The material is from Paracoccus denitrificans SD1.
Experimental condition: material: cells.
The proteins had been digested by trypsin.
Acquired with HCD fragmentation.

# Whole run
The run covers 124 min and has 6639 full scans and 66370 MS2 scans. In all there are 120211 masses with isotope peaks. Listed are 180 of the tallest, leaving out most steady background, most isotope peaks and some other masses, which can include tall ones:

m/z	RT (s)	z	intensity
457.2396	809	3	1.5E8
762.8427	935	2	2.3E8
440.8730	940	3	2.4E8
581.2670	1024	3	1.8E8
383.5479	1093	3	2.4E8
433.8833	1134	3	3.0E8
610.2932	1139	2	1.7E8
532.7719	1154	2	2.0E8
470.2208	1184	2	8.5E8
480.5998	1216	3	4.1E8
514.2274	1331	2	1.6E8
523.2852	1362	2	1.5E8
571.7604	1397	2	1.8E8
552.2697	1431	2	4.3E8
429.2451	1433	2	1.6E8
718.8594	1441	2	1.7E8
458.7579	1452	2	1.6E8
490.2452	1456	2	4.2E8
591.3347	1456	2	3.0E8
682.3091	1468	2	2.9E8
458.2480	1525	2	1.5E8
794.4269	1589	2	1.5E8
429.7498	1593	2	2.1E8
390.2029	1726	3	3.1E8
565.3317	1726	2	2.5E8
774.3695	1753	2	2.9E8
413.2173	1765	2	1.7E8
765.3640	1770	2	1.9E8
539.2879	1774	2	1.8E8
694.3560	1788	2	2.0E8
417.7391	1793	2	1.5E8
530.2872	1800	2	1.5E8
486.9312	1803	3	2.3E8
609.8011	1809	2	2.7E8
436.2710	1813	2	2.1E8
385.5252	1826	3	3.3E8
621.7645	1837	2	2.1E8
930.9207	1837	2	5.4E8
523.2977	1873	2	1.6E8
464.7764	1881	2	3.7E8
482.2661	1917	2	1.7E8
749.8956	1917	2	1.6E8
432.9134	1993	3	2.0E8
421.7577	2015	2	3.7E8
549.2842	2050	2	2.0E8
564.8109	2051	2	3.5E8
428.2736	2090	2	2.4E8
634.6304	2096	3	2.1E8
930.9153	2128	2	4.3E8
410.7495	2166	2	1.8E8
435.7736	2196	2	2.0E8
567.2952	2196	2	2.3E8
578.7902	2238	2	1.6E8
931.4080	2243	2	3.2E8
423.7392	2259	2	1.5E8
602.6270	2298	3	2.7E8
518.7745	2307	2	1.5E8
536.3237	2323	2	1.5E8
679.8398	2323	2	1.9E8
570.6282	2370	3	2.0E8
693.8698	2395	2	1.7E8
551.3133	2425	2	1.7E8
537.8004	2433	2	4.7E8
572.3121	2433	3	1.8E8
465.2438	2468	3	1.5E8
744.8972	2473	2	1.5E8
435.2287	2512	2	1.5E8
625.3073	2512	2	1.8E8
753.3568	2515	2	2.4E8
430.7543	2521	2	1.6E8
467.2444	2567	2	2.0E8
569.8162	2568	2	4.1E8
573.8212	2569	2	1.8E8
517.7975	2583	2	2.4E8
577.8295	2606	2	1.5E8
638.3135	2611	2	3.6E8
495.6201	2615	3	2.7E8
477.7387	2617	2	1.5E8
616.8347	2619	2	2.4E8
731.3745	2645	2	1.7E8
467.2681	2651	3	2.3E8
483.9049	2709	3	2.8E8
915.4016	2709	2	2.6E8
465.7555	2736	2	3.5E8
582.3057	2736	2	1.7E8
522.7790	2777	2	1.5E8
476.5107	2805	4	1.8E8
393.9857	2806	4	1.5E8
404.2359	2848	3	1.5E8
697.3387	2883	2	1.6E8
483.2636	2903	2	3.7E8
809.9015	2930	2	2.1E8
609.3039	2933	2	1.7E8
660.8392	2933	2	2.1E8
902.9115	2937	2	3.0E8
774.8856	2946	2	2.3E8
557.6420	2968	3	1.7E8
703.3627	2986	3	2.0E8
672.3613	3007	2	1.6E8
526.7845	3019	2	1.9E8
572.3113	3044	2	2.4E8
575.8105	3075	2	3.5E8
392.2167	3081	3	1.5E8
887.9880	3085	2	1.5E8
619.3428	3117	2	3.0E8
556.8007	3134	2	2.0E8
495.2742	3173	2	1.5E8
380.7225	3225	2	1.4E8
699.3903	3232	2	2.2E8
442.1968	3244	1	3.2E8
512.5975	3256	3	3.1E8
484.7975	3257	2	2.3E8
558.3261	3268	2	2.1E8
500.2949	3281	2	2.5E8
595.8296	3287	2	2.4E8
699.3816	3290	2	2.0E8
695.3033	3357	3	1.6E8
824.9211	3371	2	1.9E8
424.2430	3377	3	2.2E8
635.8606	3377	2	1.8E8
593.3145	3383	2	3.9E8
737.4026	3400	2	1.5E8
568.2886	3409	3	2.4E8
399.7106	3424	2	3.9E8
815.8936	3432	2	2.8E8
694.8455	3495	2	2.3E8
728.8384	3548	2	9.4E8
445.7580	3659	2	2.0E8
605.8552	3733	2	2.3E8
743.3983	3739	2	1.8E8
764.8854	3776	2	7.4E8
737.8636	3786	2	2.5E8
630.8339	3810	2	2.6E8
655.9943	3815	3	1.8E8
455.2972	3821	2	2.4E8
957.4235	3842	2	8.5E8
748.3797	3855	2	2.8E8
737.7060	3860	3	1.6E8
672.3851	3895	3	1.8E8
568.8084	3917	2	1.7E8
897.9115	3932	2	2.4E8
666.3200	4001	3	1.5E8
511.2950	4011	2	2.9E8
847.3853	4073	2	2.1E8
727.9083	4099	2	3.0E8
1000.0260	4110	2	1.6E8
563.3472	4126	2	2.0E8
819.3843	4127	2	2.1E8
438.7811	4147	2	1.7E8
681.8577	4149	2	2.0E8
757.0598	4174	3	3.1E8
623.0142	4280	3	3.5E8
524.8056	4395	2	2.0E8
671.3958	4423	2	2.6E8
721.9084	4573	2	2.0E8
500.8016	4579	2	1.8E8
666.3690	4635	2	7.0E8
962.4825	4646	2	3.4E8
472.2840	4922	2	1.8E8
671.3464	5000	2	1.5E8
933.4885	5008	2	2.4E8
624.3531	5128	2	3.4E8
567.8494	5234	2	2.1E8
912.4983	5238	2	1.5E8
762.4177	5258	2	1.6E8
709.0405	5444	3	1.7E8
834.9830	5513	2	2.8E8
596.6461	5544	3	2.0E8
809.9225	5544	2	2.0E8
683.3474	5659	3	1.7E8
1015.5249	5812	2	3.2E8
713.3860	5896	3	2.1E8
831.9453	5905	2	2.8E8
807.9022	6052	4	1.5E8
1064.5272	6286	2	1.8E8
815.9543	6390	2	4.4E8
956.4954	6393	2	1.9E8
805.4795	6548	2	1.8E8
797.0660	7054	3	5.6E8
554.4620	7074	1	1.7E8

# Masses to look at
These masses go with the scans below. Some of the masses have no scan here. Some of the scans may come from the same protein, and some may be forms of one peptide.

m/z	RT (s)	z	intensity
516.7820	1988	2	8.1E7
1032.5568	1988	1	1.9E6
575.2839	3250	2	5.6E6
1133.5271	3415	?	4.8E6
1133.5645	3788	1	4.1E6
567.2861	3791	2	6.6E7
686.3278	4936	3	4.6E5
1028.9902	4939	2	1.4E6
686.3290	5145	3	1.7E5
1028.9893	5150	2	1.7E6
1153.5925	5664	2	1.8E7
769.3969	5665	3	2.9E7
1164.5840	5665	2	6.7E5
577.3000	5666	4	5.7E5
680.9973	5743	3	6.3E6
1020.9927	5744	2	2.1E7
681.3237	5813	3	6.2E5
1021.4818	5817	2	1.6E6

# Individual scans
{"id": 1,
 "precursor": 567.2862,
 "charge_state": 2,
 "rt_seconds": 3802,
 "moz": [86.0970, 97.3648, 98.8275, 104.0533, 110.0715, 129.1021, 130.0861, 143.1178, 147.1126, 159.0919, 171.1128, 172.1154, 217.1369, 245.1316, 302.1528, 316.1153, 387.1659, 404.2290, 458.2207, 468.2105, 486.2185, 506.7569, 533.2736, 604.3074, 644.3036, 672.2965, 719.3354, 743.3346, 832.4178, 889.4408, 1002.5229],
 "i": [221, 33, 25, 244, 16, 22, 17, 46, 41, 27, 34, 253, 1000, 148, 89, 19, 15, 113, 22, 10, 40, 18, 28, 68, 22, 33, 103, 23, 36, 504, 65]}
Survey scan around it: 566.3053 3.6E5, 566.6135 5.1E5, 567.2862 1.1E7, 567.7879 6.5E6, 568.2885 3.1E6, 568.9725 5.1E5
Possible peptides:
#1 MIGLDAEWAK (firm, 99%)
From: L-aspartate-binding protein / L-glutamate-binding protein / L-glutamine-binding protein / L-asparagine-binding protein (Pden_0793, A1B061)
Peak assignments: {"imm(L/I)": 86.0970, "imm(M)": 104.0533, "y1-H2O": 129.1021, "y1-NH3": 130.0861, "IG-CO internal": 143.1178, "y1": 147.1126, "imm(W)": 159.0919, "IG internal": 171.1128, "a2": 217.1369, "b2": 245.1316, "b3": 302.1528, "DAE internal": 316.1153, "AEW internal": 387.1659, "y3": 404.2290, "y4": 533.2736, "y5": 604.3074, "y6": 719.3354, "y7": 832.4178, "y8": 889.4408, "y9": 1002.5229}

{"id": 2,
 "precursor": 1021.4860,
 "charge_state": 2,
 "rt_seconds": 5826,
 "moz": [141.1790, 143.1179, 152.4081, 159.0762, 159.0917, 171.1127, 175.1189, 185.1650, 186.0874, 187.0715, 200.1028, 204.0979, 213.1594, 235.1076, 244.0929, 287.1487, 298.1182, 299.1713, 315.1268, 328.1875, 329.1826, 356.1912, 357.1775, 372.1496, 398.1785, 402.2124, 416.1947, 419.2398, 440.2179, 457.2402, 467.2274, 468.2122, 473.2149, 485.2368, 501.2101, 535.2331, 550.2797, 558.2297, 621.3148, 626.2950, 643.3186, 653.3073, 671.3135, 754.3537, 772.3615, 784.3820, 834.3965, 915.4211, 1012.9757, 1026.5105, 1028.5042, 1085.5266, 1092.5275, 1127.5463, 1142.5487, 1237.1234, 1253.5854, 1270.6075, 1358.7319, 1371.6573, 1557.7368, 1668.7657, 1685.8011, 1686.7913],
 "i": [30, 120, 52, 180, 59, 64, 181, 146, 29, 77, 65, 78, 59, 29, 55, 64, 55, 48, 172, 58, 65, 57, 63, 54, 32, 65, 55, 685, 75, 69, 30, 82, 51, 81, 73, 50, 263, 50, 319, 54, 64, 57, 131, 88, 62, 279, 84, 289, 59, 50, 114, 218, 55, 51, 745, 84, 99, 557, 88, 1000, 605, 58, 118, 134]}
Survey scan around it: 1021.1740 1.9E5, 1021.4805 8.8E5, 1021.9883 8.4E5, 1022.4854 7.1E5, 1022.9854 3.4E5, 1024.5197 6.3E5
Possible peptides:
#1 GLN[+0.9840]AQWTQGGLMYAMPFR (firm, 98%)
From: L-aspartate-binding protein / L-glutamate-binding protein / L-glutamine-binding protein / L-asparagine-binding protein (Pden_0793, A1B061)
Peak assignments: {"a2": 143.1179, "N[+0.9840]A-CO internal": 159.0762, "imm(W)": 159.0917, "b2": 171.1127, "y1": 175.1189, "QG internal": 186.0874, "N[+0.9840]A internal": 187.0715, "AQ internal": 200.1028, "YA internal": 235.1076, "a4": 329.1826, "QGGL internal": 356.1912, "b4": 357.1775, "y3-NH3": 402.2124, "QWT internal": 416.1947, "y3": 419.2398, "a5": 457.2402, "b5-H2O": 467.2274, "b5-NH3": 468.2122, "WTQG internal": 473.2149, "b5": 485.2368, "N[+0.9840]AQW internal": 501.2101, "y4": 550.2797, "y5": 621.3148, "a6": 643.3186, "b6-H2O": 653.3073, "b6": 671.3135, "b7-H2O": 754.3537, "b7": 772.3615, "y6": 784.3820, "y14-H2O(2+)": 834.3965, "y7": 915.4211, "precursor-NH3(2+)": 1012.9757, "y8": 1028.5042, "y9": 1085.5266, "b11": 1127.5463, "y10": 1142.5487, "y11-NH3": 1253.5854, "y11": 1270.6075, "y12": 1371.6573, "y13": 1557.7368, "y14-NH3": 1668.7657, "y14": 1685.8011, "y14 isotope": 1686.7913}

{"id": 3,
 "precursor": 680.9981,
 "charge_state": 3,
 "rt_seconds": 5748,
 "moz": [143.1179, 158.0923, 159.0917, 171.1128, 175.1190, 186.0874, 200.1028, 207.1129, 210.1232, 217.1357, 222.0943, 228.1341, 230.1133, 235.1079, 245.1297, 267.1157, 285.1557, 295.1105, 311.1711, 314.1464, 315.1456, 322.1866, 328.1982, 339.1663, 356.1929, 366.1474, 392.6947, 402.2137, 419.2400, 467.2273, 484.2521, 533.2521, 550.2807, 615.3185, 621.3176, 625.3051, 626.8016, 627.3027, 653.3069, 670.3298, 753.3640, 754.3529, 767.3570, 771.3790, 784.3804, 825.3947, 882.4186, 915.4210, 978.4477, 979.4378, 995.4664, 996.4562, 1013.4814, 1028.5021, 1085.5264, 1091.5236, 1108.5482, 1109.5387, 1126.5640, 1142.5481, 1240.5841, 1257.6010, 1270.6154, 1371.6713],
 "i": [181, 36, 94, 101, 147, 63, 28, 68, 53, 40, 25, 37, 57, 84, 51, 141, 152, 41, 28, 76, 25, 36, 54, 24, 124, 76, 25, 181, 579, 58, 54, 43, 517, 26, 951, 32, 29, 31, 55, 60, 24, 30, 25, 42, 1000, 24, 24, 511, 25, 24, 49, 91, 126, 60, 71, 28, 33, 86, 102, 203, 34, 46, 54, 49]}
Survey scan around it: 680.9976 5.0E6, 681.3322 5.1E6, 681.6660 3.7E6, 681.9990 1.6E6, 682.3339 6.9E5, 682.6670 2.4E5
Against scan 2, the neutral mass is about 0.98 Da lighter. Shared peaks include that scan's y4, y5, y6, y7, y8, y9, y10 and y11. Shifted by that mass: scan 2's b4 to 356.1929, b5 to 484.2521, b6 to 670.3298, b7 to 771.3790, b11 to 1126.5640.
Possible peptides:
#1 GLNAQWTQGGLMYAMPFR (firm, 99%)
From: L-aspartate-binding protein / L-glutamate-binding protein / L-glutamine-binding protein / L-asparagine-binding protein (Pden_0793, A1B061)
Peak assignments: {"a2": 143.1179, "y1-NH3": 158.0923, "imm(W)": 159.0917, "b2": 171.1128, "y1": 175.1190, "NA internal": 186.0874, "AQ internal": 200.1028, "YA-CO internal": 207.1129, "y3(2+)": 210.1232, "LM-CO internal": 217.1357, "LN internal": 228.1341, "TQ internal": 230.1133, "YA internal": 235.1079, "LM internal": 245.1297, "MY-CO internal": 267.1157, "b3": 285.1557, "MY internal": 295.1105, "NAQ internal": 314.1464, "QW internal": 315.1456, "y2": 322.1866, "a4": 328.1982, "b4-NH3": 339.1663, "b4": 356.1929, "MYA internal": 366.1474, "y6(2+)": 392.6947, "y3-NH3": 402.2137, "y3": 419.2400, "b5-NH3": 467.2273, "b5": 484.2521, "y4-NH3": 533.2521, "y4": 550.2807, "y5": 621.3176, "b6-NH3": 653.3069, "b6": 670.3298, "b7-H2O": 753.3640, "b7-NH3": 754.3529, "y6-NH3": 767.3570, "b7": 771.3790, "y6": 784.3804, "b8-NH3": 882.4186, "y7": 915.4210, "b10-H2O": 995.4664, "b10-NH3": 996.4562, "b10": 1013.4814, "y8": 1028.5021, "y9": 1085.5264, "b11-H2O": 1108.5482, "b11-NH3": 1109.5387, "b11": 1126.5640, "y10": 1142.5481, "b12-NH3": 1240.5841, "b12": 1257.6010, "y11": 1270.6154}

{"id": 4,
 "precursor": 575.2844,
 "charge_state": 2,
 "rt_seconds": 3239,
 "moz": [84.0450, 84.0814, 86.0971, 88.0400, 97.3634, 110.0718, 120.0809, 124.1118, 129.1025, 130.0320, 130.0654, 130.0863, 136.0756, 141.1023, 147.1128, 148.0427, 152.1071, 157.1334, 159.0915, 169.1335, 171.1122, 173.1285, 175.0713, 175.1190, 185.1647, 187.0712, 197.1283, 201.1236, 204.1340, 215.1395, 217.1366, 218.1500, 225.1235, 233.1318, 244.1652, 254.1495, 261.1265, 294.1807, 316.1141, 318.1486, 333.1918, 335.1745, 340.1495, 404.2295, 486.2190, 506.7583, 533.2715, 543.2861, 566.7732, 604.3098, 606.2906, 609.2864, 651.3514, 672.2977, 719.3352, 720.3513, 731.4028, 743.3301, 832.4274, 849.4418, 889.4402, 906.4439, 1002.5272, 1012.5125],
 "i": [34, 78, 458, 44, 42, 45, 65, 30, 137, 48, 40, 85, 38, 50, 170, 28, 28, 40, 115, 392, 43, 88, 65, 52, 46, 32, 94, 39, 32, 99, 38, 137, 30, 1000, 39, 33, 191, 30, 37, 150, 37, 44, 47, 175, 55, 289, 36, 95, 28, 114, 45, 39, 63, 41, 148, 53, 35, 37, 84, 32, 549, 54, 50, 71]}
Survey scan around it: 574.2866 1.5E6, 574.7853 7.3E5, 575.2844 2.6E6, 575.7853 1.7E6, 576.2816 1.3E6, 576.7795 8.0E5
Against scan 1, the neutral mass is about 16.00 Da heavier. Shared peaks include that scan's y1, y3, y4, y5, y6, y7, y8 and y9. Shifted by that mass: that scan's b2 to 261.1265, b3 to 318.1486.
Possible peptides:
#1 M[+15.9949]IGLDAEWAK (firm, 99%)
From: L-aspartate-binding protein / L-glutamate-binding protein / L-glutamine-binding protein / L-asparagine-binding protein (Pden_0793, A1B061)
Peak assignments: {"imm(E-H2O)": 84.0450, "imm(K-NH3)": 84.0814, "imm(L/I)": 86.0971, "imm(D)": 88.0400, "y1-H2O": 129.1025, "y1-NH3": 130.0863, "y1": 147.1128, "imm(W)": 159.0915, "IG internal": 171.1122, "DA internal": 187.0712, "b2-CH4SO": 197.1283, "y2-NH3": 201.1236, "y2": 218.1500, "a2": 233.1318, "b3-CH4SO": 254.1495, "b2": 261.1265, "DAE internal": 316.1141, "b3": 318.1486, "y3": 404.2295, "y4": 533.2715, "precursor-CH4SO(2+)": 543.2861, "precursor-NH3(2+)": 566.7732, "y5": 604.3098, "y6": 719.3352, "y7": 832.4274, "y8": 889.4402, "y9": 1002.5272}

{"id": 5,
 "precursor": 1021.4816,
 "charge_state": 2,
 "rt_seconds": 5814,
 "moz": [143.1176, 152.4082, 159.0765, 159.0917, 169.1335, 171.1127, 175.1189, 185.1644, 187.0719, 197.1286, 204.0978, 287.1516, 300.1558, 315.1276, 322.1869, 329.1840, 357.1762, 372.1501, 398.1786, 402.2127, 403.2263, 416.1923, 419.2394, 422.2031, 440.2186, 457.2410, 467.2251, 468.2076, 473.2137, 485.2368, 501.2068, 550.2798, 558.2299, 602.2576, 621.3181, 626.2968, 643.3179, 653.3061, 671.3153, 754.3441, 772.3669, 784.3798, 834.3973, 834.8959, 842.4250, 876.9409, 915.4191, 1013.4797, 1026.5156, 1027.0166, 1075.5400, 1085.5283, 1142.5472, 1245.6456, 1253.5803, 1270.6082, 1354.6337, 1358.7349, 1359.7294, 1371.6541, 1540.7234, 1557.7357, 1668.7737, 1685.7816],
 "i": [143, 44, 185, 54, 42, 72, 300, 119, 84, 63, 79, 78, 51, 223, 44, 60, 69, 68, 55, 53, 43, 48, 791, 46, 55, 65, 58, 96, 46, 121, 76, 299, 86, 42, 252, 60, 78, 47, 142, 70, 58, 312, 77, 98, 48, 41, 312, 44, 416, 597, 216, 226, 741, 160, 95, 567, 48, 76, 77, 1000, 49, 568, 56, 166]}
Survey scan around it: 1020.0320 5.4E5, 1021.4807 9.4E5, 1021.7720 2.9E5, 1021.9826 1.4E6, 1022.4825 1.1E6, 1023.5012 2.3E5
Same precursor as scan 2 and at about the same time. Shared peaks include that scan's y6, y7, y9, y10, y11, y12, y13 and y14.
Possible peptides:
#1 GLN[+0.9840]AQWTQGGLMYAMPFR (firm, 98%)
From: L-aspartate-binding protein / L-glutamate-binding protein / L-glutamine-binding protein / L-asparagine-binding protein (Pden_0793, A1B061)
Peak assignments: {"a2": 143.1176, "N[+0.9840]A-CO internal": 159.0765, "imm(W)": 159.0917, "b2": 171.1127, "y1": 175.1189, "N[+0.9840]A internal": 187.0719, "LN[+0.9840]A internal": 300.1558, "N[+0.9840]AQ internal": 315.1276, "y2": 322.1869, "a4": 329.1840, "b4": 357.1762, "y3-NH3": 402.2127, "QWT internal": 416.1923, "y3": 419.2394, "a5": 457.2410, "b5-H2O": 467.2251, "b5-NH3": 468.2076, "WTQG internal": 473.2137, "b5": 485.2368, "N[+0.9840]AQW internal": 501.2068, "y4": 550.2798, "y5": 621.3181, "a6": 643.3179, "b6-H2O": 653.3061, "b6": 671.3153, "b7-H2O": 754.3441, "b7": 772.3669, "y6": 784.3798, "y14-H2O(2+)": 834.3973, "y14-H2O(2+) isotope": 834.8959, "y7": 915.4191, "y9": 1085.5283, "y10": 1142.5472, "y11-NH3": 1253.5803, "y11": 1270.6082, "y12-NH3": 1354.6337, "y12": 1371.6541, "y13": 1557.7357, "y14-NH3": 1668.7737, "y14": 1685.7816}

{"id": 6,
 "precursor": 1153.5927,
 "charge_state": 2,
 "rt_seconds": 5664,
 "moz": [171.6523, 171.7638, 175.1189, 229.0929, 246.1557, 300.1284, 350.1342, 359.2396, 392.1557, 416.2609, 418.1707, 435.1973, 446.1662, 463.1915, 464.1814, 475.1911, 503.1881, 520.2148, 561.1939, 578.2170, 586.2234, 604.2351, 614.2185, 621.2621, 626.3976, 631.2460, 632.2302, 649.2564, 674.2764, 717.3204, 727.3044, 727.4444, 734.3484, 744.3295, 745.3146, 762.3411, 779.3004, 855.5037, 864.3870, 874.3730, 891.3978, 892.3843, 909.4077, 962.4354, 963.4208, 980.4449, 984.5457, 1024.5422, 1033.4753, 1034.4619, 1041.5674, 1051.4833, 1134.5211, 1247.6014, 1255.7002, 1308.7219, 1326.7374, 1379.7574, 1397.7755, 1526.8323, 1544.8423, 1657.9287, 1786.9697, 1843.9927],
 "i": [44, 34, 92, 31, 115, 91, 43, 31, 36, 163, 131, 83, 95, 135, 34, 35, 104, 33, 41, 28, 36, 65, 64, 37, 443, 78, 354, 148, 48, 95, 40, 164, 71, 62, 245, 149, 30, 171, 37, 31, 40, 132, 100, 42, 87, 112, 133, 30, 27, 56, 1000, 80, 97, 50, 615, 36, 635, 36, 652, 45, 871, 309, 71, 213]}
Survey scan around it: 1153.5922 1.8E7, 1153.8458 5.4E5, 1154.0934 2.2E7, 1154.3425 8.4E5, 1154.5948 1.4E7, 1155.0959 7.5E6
Possible peptides:
#1 AGGNYGEIFAATIGEQTPIGLAR (firm, 99%)
From: L-aspartate-binding protein / L-glutamate-binding protein / L-glutamine-binding protein / L-asparagine-binding protein (Pden_0793, A1B061)
Peak assignments: {"y1": 175.1189, "GGN internal": 229.0929, "y2": 246.1557, "b4": 300.1284, "YGE internal": 350.1342, "y3": 359.2396, "GGNY internal": 392.1557, "y4": 416.2609, "a5": 435.1973, "b5-NH3": 446.1662, "b5": 463.1915, "b6-NH3": 503.1881, "b6": 520.2148, "a7": 621.2621, "y6": 626.3976, "b7-H2O": 631.2460, "b7-NH3": 632.2302, "b7": 649.2564, "y7": 727.4444, "a8": 734.3484, "b8-H2O": 744.3295, "b8-NH3": 745.3146, "b8": 762.3411, "y8": 855.5037, "b9-H2O": 891.3978, "b9-NH3": 892.3843, "b9": 909.4077, "b10-H2O": 962.4354, "b10-NH3": 963.4208, "b10": 980.4449, "y9": 984.5457, "y10-NH3": 1024.5422, "b11-H2O": 1033.4753, "b11-NH3": 1034.4619, "y10": 1041.5674, "b11": 1051.4833, "b12-H2O": 1134.5211, "b13-H2O": 1247.6014, "y12": 1255.7002, "y13-H2O": 1308.7219, "y13": 1326.7374, "y14-H2O": 1379.7574, "y14": 1397.7755, "y15-H2O": 1526.8323, "y15": 1544.8423, "y16": 1657.9287, "y17": 1786.9697, "y18": 1843.9927}

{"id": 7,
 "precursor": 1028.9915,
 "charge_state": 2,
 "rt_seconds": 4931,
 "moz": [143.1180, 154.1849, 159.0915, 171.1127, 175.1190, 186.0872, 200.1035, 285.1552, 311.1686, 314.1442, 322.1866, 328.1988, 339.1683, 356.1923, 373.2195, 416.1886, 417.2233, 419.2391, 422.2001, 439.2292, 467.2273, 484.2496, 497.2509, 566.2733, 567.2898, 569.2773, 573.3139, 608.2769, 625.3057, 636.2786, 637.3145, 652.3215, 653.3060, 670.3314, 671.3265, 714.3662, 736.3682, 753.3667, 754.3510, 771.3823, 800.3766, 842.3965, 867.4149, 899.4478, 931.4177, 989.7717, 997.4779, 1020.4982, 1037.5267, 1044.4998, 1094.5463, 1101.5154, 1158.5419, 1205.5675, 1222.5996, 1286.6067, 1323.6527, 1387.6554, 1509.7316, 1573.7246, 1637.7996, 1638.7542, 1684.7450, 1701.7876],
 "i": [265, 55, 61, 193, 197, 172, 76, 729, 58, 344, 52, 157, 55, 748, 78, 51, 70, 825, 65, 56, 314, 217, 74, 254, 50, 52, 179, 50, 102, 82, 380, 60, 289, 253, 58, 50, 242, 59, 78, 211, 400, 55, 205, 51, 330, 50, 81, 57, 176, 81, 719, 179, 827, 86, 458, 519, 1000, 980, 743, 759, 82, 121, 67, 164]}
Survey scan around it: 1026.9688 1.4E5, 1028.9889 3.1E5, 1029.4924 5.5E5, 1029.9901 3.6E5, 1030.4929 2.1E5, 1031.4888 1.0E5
Relative to scan 3, the neutral mass is about 16.00 Da heavier. Shared peaks include that scan's b3, b4, b5, b6, b7, y1, y2 and y3. Moved by the same mass: scan 3's y4 to 566.2733, y5 to 637.3145, y6 to 800.3766, y7 to 931.4177, y8 to 1044.4998.
Possible peptides:
#1 GLNAQWTQGGLMYAM[+15.9949]PFR (firm, 99%)
From: L-aspartate-binding protein / L-glutamate-binding protein / L-glutamine-binding protein / L-asparagine-binding protein (Pden_0793, A1B061)
Peak assignments: {"a2": 143.1180, "imm(W)": 159.0915, "b2": 171.1127, "y1": 175.1190, "NA internal": 186.0872, "AQ internal": 200.1035, "b3": 285.1552, "NAQ internal": 314.1442, "y2": 322.1866, "a4": 328.1988, "b4-NH3": 339.1683, "b4": 356.1923, "y3": 419.2391, "b5-NH3": 467.2273, "b5": 484.2496, "y4": 566.2733, "y5-CH4SO": 573.3139, "y5": 637.3145, "b6-H2O": 652.3215, "b6-NH3": 653.3060, "b6": 670.3314, "b7-H2O": 753.3667, "b7-NH3": 754.3510, "b7": 771.3823, "y6": 800.3766, "y14-H2O(2+)": 842.3965, "y7-CH4SO": 867.4149, "b8": 899.4478, "y7": 931.4177, "y9-CH4SO": 1037.5267, "y8": 1044.4998, "y10-CH4SO": 1094.5463, "y9": 1101.5154, "y10": 1158.5419, "y11-CH4SO": 1222.5996, "y11": 1286.6067, "y12-CH4SO": 1323.6527, "y12": 1387.6554, "y13-CH4SO": 1509.7316, "y13": 1573.7246, "y14-CH4SO": 1637.7996, "b15": 1638.7542, "y14-NH3": 1684.7450, "y14": 1701.7876}

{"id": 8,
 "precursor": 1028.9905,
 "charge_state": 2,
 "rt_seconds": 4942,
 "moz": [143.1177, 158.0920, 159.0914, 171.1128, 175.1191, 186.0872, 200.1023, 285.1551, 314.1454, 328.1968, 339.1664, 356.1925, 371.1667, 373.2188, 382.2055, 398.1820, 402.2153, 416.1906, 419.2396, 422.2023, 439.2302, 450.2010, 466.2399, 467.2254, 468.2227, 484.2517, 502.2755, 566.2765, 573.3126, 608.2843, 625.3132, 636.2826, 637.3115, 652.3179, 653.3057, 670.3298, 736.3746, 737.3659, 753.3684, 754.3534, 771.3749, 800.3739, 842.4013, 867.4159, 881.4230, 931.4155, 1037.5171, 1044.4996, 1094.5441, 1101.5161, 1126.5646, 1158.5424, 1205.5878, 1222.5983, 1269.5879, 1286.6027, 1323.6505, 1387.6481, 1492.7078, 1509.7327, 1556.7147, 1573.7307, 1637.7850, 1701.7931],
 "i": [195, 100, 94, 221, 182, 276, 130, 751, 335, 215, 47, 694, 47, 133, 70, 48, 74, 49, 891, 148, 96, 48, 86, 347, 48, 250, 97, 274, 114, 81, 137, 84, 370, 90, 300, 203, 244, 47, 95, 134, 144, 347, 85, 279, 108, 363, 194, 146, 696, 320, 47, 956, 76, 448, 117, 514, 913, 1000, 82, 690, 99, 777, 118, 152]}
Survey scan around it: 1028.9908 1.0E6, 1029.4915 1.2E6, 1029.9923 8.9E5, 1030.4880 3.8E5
The same precursor as scan 7 and at about the same time. The peaks in common include that scan's y7, y8, y9, y10, y11, y12, y13 and y14.
Possible peptides:
#1 GLNAQWTQGGLMYAM[+15.9949]PFR (firm, 99%)
From: L-aspartate-binding protein / L-glutamate-binding protein / L-glutamine-binding protein / L-asparagine-binding protein (Pden_0793, A1B061)
Peak assignments: {"a2": 143.1177, "y1-NH3": 158.0920, "imm(W)": 159.0914, "b2": 171.1128, "y1": 175.1191, "NA internal": 186.0872, "AQ internal": 200.1023, "b3": 285.1551, "NAQ internal": 314.1454, "a4": 328.1968, "b4-NH3": 339.1664, "b4": 356.1925, "QWT-H2O internal": 398.1820, "y3-NH3": 402.2153, "QWT internal": 416.1906, "y3": 419.2396, "b5-H2O": 466.2399, "b5-NH3": 467.2254, "b5": 484.2517, "y4-CH4SO": 502.2755, "y4": 566.2765, "y5-CH4SO": 573.3126, "y5": 637.3115, "b6-H2O": 652.3179, "b6-NH3": 653.3057, "b6": 670.3298, "y6-CH4SO": 736.3746, "b7-H2O": 753.3684, "b7-NH3": 754.3534, "b7": 771.3749, "y6": 800.3739, "y7-CH4SO": 867.4159, "b8-H2O": 881.4230, "y7": 931.4155, "y9-CH4SO": 1037.5171, "y8": 1044.4996, "y10-CH4SO": 1094.5441, "y9": 1101.5161, "b11": 1126.5646, "y10": 1158.5424, "y11-CH4SO": 1222.5983, "y11": 1286.6027, "y12-CH4SO": 1323.6505, "y12": 1387.6481, "y13-CH4SO": 1509.7327, "y13-NH3": 1556.7147, "y13": 1573.7307, "y14-CH4SO": 1637.7850, "y14": 1701.7931}

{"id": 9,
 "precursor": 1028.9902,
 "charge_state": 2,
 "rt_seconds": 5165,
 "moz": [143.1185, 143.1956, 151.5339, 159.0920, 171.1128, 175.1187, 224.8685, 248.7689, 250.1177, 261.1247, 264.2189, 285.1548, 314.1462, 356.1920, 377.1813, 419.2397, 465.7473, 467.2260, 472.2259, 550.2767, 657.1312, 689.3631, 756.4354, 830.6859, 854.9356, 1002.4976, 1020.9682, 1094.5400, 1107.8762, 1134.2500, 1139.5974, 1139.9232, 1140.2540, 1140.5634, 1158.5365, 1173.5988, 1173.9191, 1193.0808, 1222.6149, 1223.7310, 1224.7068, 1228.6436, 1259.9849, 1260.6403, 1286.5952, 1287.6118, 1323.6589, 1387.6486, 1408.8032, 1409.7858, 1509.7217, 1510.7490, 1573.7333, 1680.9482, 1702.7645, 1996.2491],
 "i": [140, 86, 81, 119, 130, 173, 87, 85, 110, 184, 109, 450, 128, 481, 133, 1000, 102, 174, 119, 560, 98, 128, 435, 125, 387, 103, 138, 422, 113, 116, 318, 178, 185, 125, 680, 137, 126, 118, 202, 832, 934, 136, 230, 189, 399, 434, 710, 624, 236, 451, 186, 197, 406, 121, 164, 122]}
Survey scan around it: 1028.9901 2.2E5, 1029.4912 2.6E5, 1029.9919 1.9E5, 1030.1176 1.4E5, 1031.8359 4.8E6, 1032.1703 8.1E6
Same precursor as scan 8, but 4 min later. A modification may sit on another residue here, which would move the fragments between the two sites. The peaks in common include scan 8's b3, b4, y1, y3, y10, y11, y12 and y13.
Possible peptides:
#1 GLNAQWTQGGLM[+15.9949]YAMPFR (firm, 98%)
From: L-aspartate-binding protein / L-glutamate-binding protein / L-glutamine-binding protein / L-asparagine-binding protein (Pden_0793, A1B061)
Peak assignments: {"a2": 143.1185, "imm(W)": 159.0920, "b2": 171.1128, "y1": 175.1187, "b3": 285.1548, "NAQ internal": 314.1462, "b4": 356.1920, "y3": 419.2397, "b5-NH3": 467.2260, "y4": 550.2767, "y10-CH4SO": 1094.5400, "y10": 1158.5365, "y11": 1286.5952, "y12": 1387.6486, "y13-CH4SO": 1509.7217, "y13": 1573.7333}

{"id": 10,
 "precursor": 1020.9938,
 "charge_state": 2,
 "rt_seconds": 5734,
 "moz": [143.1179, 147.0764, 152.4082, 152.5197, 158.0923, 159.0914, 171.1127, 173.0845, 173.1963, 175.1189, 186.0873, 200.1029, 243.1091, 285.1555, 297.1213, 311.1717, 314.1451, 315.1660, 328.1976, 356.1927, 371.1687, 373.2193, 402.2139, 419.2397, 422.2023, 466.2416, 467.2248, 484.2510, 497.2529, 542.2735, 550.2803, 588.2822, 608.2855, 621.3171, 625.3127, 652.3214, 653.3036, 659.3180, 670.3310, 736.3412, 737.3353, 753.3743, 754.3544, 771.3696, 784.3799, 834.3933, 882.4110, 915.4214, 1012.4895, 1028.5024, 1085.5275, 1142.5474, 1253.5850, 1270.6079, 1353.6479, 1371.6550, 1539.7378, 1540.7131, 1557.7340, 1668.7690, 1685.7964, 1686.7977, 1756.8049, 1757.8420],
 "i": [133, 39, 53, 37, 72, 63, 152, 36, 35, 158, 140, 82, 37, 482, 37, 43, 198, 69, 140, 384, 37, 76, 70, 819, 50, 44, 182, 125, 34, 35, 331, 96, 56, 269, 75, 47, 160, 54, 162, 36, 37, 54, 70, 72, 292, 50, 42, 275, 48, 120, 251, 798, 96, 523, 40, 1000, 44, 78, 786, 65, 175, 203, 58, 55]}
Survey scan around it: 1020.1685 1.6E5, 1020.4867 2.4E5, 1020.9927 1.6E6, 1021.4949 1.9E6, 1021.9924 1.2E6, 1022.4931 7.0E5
Same neutral mass as scan 3, in a different charge state and at about the same time. The peaks in common include that scan's y4, y5, y6, y7, y8, y9, y10 and y11.
Possible peptides:
#1 GLNAQWTQGGLMYAMPFR (firm, 99%)
From: L-aspartate-binding protein / L-glutamate-binding protein / L-glutamine-binding protein / L-asparagine-binding protein (Pden_0793, A1B061)
Peak assignments: {"a2": 143.1179, "y1-NH3": 158.0923, "imm(W)": 159.0914, "b2": 171.1127, "y1": 175.1189, "NA internal": 186.0873, "AQ internal": 200.1029, "QGG internal": 243.1091, "b3": 285.1555, "NAQ internal": 314.1451, "a4": 328.1976, "b4": 356.1927, "y3-NH3": 402.2139, "y3": 419.2397, "b5-H2O": 466.2416, "b5-NH3": 467.2248, "b5": 484.2510, "y4": 550.2803, "y5": 621.3171, "b6-H2O": 652.3214, "b6-NH3": 653.3036, "b6": 670.3310, "b7-H2O": 753.3743, "b7-NH3": 754.3544, "y6": 784.3799, "y14-H2O(2+)": 834.3933, "b8-NH3": 882.4110, "y7": 915.4214, "y8": 1028.5024, "y9": 1085.5275, "y10": 1142.5474, "y11-NH3": 1253.5850, "y11": 1270.6079, "y12-H2O": 1353.6479, "y12": 1371.6550, "y13-NH3": 1540.7131, "y13": 1557.7340, "y14-NH3": 1668.7690, "y14": 1685.7964, "y14 isotope": 1686.7977}

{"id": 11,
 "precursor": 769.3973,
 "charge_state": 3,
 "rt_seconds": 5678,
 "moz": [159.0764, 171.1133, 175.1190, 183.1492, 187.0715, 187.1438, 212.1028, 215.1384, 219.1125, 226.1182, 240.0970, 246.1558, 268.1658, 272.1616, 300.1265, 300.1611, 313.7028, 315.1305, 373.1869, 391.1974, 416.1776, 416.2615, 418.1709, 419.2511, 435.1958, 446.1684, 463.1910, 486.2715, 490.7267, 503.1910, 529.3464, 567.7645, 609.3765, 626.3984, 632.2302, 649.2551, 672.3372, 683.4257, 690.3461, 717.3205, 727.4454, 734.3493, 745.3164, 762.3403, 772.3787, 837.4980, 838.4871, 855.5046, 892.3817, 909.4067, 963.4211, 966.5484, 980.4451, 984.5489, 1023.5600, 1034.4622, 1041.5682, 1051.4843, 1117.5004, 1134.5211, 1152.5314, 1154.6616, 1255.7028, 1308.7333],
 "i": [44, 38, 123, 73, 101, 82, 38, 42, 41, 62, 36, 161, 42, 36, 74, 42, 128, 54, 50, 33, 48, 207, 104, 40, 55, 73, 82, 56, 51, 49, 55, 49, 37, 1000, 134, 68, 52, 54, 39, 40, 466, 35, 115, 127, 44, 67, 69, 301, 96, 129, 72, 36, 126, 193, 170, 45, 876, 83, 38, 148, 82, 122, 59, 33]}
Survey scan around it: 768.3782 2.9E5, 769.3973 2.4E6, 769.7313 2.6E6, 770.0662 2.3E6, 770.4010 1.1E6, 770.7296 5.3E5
Same neutral mass as scan 6, at another charge and at about the same time. The peaks in common include scan 6's y2, y4, y6, y7, y8, y9, y10 and y12.
Possible peptides:
#1 AGGNYGEIFAATIGEQTPIGLAR (firm, 99%)
From: L-aspartate-binding protein / L-glutamate-binding protein / L-glutamine-binding protein / L-asparagine-binding protein (Pden_0793, A1B061)
Peak assignments: {"GE-CO internal": 159.0764, "IG internal": 171.1133, "y1": 175.1190, "GE internal": 187.0715, "TI-CO internal": 187.1438, "TI internal": 215.1384, "FA internal": 219.1125, "y2": 246.1558, "PIG internal": 268.1658, "TIG internal": 272.1616, "b4": 300.1265, "y6(2+)": 313.7028, "GEQ internal": 315.1305, "FAAT internal": 391.1974, "GEQT internal": 416.1776, "y4": 416.2615, "y8-H2O(2+)": 419.2511, "a5": 435.1958, "b5-NH3": 446.1684, "b5": 463.1910, "b6-NH3": 503.1910, "y5": 529.3464, "y6-NH3": 609.3765, "y6": 626.3984, "b7-NH3": 632.2302, "b7": 649.2551, "y7": 727.4454, "a8": 734.3493, "b8-NH3": 745.3164, "b8": 762.3403, "y8-H2O": 837.4980, "y8": 855.5046, "b9-NH3": 892.3817, "b9": 909.4067, "b10-NH3": 963.4211, "b10": 980.4451, "y9": 984.5489, "y10-H2O": 1023.5600, "b11-NH3": 1034.4622, "y10": 1041.5682, "b11": 1051.4843, "b12-H2O": 1134.5211, "b12": 1152.5314, "y11": 1154.6616, "y12": 1255.7028, "y13-H2O": 1308.7333}

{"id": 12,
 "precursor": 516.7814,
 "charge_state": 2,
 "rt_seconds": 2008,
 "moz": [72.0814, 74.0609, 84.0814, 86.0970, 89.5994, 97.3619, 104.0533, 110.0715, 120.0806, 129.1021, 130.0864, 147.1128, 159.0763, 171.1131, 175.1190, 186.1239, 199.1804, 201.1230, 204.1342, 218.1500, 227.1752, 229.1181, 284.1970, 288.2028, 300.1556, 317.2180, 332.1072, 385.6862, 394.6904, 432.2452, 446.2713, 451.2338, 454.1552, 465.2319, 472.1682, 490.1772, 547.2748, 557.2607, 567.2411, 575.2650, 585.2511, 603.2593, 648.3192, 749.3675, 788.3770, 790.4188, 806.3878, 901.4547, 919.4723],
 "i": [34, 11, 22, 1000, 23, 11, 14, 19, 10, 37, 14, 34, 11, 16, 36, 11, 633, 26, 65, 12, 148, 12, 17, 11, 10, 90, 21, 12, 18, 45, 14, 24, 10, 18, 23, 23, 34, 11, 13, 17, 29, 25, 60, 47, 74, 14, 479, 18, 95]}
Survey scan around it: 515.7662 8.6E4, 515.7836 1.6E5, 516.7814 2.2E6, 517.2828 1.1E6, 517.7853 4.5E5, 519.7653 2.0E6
Possible peptides:
#1 LLGTTDDLGK (firm, 99%)
From: L-aspartate-binding protein / L-glutamate-binding protein / L-glutamine-binding protein / L-asparagine-binding protein (Pden_0793, A1B061)
Peak assignments: {"imm(T)": 74.0609, "imm(K-NH3)": 84.0814, "imm(L/I)": 86.0970, "y1-H2O": 129.1021, "y1-NH3": 130.0864, "y1": 147.1128, "GT internal": 159.0763, "LG internal": 171.1131, "y2-H2O": 186.1239, "a2": 199.1804, "DL-CO internal": 201.1230, "y2": 204.1342, "b2": 227.1752, "DL internal": 229.1181, "b3": 284.1970, "y3": 317.2180, "TDD internal": 332.1072, "y8-H2O(2+)": 394.6904, "y4": 432.2452, "y9-H2O(2+)": 451.2338, "y5": 547.2748, "y6": 648.3192, "y7": 749.3675, "y8-H2O": 788.3770, "y8": 806.3878, "y9-H2O": 901.4547, "y9": 919.4723}

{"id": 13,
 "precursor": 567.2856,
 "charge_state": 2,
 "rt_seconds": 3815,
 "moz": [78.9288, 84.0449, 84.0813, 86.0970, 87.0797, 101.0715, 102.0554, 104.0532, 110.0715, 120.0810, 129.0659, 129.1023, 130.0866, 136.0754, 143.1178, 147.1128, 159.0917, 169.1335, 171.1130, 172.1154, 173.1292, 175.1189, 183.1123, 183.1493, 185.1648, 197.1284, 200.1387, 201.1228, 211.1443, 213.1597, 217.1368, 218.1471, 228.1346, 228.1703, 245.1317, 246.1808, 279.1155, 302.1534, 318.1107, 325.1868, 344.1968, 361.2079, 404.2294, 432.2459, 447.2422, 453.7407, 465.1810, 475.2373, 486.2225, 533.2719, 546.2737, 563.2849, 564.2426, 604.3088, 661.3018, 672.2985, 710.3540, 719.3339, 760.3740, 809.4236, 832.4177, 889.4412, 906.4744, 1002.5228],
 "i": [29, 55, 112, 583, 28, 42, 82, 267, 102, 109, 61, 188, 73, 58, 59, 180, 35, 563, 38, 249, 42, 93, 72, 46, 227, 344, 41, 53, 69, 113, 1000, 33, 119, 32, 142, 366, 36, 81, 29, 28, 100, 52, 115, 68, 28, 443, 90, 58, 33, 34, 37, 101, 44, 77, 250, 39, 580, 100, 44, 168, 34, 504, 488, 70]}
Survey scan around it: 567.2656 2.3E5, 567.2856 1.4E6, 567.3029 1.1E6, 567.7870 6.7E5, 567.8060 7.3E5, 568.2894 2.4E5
Same precursor as scan 1 and at about the same time. The peaks in common include that scan's y1, y3, y4, y5, y6, y7, y8 and y9.
Possible peptides:
#1 MIGLDAEWAK (firm, 99%)
From: L-aspartate-binding protein / L-glutamate-binding protein / L-glutamine-binding protein / L-asparagine-binding protein (Pden_0793, A1B061)
Peak assignments: {"imm(E-H2O)": 84.0449, "imm(K-NH3)": 84.0813, "imm(L/I)": 86.0970, "imm(E)": 102.0554, "imm(M)": 104.0532, "y1-H2O": 129.1023, "y1-NH3": 130.0866, "y1": 147.1128, "imm(W)": 159.0917, "y2-H2O": 200.1387, "y2-NH3": 201.1228, "a2": 217.1368, "y2": 218.1471, "b2": 245.1317, "b3": 302.1534, "y3": 404.2294, "y4": 533.2719, "y5": 604.3088, "y6": 719.3339, "y7": 832.4177, "y8": 889.4412, "y9": 1002.5228}
Likely also present: AGVPVFMADVK [z=2] - b2 129.0659, b3 228.1346, y2 246.1808, b4 325.1868, y3 361.2079, y4 432.2459, y5 563.2849, y6 710.3540, y7 809.4236, y8 906.4744

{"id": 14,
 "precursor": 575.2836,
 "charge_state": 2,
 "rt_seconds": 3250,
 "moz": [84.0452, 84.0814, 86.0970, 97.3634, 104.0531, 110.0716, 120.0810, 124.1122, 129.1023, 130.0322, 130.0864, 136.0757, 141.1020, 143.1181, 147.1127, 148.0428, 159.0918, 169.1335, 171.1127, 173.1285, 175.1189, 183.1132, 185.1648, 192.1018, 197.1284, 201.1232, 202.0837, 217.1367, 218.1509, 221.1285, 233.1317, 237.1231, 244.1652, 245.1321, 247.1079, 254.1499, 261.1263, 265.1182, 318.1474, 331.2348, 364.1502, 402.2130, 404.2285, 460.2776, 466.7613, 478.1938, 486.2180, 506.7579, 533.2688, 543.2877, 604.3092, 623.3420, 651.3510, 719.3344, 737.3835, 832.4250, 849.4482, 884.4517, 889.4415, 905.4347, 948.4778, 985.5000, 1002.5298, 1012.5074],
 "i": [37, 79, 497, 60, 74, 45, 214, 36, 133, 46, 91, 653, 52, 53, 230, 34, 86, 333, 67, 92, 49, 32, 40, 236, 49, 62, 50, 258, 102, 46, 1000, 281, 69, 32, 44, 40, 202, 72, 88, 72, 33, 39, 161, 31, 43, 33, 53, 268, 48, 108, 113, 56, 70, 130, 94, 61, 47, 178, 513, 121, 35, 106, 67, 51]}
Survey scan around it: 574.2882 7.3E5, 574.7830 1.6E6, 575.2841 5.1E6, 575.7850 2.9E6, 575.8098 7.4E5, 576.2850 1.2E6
The same precursor as scan 4 and at about the same time. Recurring here: scan 4's y2, y3, y4, y5, y6, y7, y8 and y9.
Possible peptides:
#1 M[+15.9949]IGLDAEWAK (firm, 99%)
From: L-aspartate-binding protein / L-glutamate-binding protein / L-glutamine-binding protein / L-asparagine-binding protein (Pden_0793, A1B061)
Peak assignments: {"imm(E-H2O)": 84.0452, "imm(K-NH3)": 84.0814, "imm(L/I)": 86.0970, "imm(M)": 104.0531, "y1-H2O": 129.1023, "y1-NH3": 130.0864, "IG-CO internal": 143.1181, "y1": 147.1127, "imm(W)": 159.0918, "IG internal": 171.1127, "b2-CH4SO": 197.1284, "y2-NH3": 201.1232, "y2": 218.1509, "a2": 233.1317, "b3-CH4SO": 254.1499, "b2": 261.1263, "b3": 318.1474, "y3": 404.2285, "y4": 533.2688, "precursor-CH4SO(2+)": 543.2877, "y5": 604.3092, "y6": 719.3344, "y7": 832.4250, "y8": 889.4415, "y9-NH3": 985.5000, "y9": 1002.5298}

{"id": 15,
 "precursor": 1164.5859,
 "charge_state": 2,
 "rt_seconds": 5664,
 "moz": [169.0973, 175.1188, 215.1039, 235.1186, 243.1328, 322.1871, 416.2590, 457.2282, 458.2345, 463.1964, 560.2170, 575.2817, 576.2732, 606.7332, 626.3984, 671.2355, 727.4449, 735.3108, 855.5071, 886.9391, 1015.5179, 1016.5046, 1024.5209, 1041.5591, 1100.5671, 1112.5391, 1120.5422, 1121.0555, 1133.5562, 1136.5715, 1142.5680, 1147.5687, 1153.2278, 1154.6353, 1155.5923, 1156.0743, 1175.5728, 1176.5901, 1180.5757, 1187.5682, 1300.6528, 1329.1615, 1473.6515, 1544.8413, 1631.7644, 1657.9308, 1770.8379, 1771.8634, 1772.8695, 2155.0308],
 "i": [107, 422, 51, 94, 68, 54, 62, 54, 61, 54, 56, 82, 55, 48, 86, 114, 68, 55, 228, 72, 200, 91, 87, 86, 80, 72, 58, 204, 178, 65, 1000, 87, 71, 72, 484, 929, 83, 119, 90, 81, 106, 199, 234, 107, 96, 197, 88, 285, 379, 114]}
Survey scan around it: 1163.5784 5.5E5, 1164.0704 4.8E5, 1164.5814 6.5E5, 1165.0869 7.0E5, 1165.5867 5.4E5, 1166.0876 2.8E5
Against scan 6, this peptide measures about 21.99 Da heavier. Shared peaks include scan 6's y1, y4, y6, y7, y8, y10, y15 and y16. Moved by the same mass: that scan's b7 to 671.2355.
Possible peptides:
#1 AGGNYGEIFAATIGEQTPIGLAR with a sodium ion in place of a proton (+21.982 Da); the site is not settled (good, 90%)
From: L-aspartate-binding protein / L-glutamate-binding protein / L-glutamine-binding protein / L-asparagine-binding protein (Pden_0793, A1B061)
Peak assignments: {"y1": 175.1188, "y4": 416.2590, "b5": 463.1964, "y6": 626.3984, "b7": 671.2355, "y7": 727.4449, "y8": 855.5071, "y10": 1041.5591, "y21(2+)": 1100.5671, "y22-NH3(2+)": 1120.5422, "y11": 1154.6353, "precursor-H2O(2+)": 1155.5923, "precursor-NH3(2+)": 1156.0743, "b15": 1473.6515, "y15": 1544.8413, "y16": 1657.9308}

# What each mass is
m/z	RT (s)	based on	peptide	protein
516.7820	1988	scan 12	LLGTTDDLGK	L-aspartate-binding protein / L-glutamate-binding protein / L-glutamine-binding protein / L-asparagine-binding protein (A1B061)
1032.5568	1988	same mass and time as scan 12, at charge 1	LLGTTDDLGK	L-aspartate-binding protein / L-glutamate-binding protein / L-glutamine-binding protein / L-asparagine-binding protein (A1B061)
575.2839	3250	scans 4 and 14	M[+15.9949]IGLDAEWAK	L-aspartate-binding protein / L-glutamate-binding protein / L-glutamine-binding protein / L-asparagine-binding protein (A1B061)
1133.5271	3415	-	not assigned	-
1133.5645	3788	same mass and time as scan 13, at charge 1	MIGLDAEWAK	L-aspartate-binding protein / L-glutamate-binding protein / L-glutamine-binding protein / L-asparagine-binding protein (A1B061)
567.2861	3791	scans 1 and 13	MIGLDAEWAK	L-aspartate-binding protein / L-glutamate-binding protein / L-glutamine-binding protein / L-asparagine-binding protein (A1B061)
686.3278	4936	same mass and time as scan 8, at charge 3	GLNAQWTQGGLMYAM[+15.9949]PFR	L-aspartate-binding protein / L-glutamate-binding protein / L-glutamine-binding protein / L-asparagine-binding protein (A1B061)
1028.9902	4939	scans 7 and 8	GLNAQWTQGGLMYAM[+15.9949]PFR	L-aspartate-binding protein / L-glutamate-binding protein / L-glutamine-binding protein / L-asparagine-binding protein (A1B061)
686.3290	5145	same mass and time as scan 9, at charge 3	GLNAQWTQGGLM[+15.9949]YAMPFR	L-aspartate-binding protein / L-glutamate-binding protein / L-glutamine-binding protein / L-asparagine-binding protein (A1B061)
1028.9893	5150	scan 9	GLNAQWTQGGLM[+15.9949]YAMPFR	L-aspartate-binding protein / L-glutamate-binding protein / L-glutamine-binding protein / L-asparagine-binding protein (A1B061)
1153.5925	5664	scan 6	AGGNYGEIFAATIGEQTPIGLAR	L-aspartate-binding protein / L-glutamate-binding protein / L-glutamine-binding protein / L-asparagine-binding protein (A1B061)
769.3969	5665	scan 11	AGGNYGEIFAATIGEQTPIGLAR	L-aspartate-binding protein / L-glutamate-binding protein / L-glutamine-binding protein / L-asparagine-binding protein (A1B061)
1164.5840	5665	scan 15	AGGNYGEIFAATIGEQTPIGLAR with a sodium ion in place of a proton (+21.982 Da) (unlocalised)	L-aspartate-binding protein / L-glutamate-binding protein / L-glutamine-binding protein / L-asparagine-binding protein (A1B061)
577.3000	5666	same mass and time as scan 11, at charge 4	AGGNYGEIFAATIGEQTPIGLAR	L-aspartate-binding protein / L-glutamate-binding protein / L-glutamine-binding protein / L-asparagine-binding protein (A1B061)
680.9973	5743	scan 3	GLNAQWTQGGLMYAMPFR	L-aspartate-binding protein / L-glutamate-binding protein / L-glutamine-binding protein / L-asparagine-binding protein (A1B061)
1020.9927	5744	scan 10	GLNAQWTQGGLMYAMPFR	L-aspartate-binding protein / L-glutamate-binding protein / L-glutamine-binding protein / L-asparagine-binding protein (A1B061)
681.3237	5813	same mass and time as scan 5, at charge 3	GLN[+0.9840]AQWTQGGLMYAMPFR	L-aspartate-binding protein / L-glutamate-binding protein / L-glutamine-binding protein / L-asparagine-binding protein (A1B061)
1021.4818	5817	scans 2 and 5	GLN[+0.9840]AQWTQGGLMYAMPFR	L-aspartate-binding protein / L-glutamate-binding protein / L-glutamine-binding protein / L-asparagine-binding protein (A1B061)

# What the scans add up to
- Scans 1, 2, 3, 4, 5, 6, 7, 8, 9, 10, 11, 12, 13, 14 and 15: 4 peptides of L-aspartate-binding protein / L-glutamate-binding protein / L-glutamine-binding protein / L-asparagine-binding protein (Pden_0793, A1B061). These scans cover residues 277-296 and 301-341 of its 341 residues.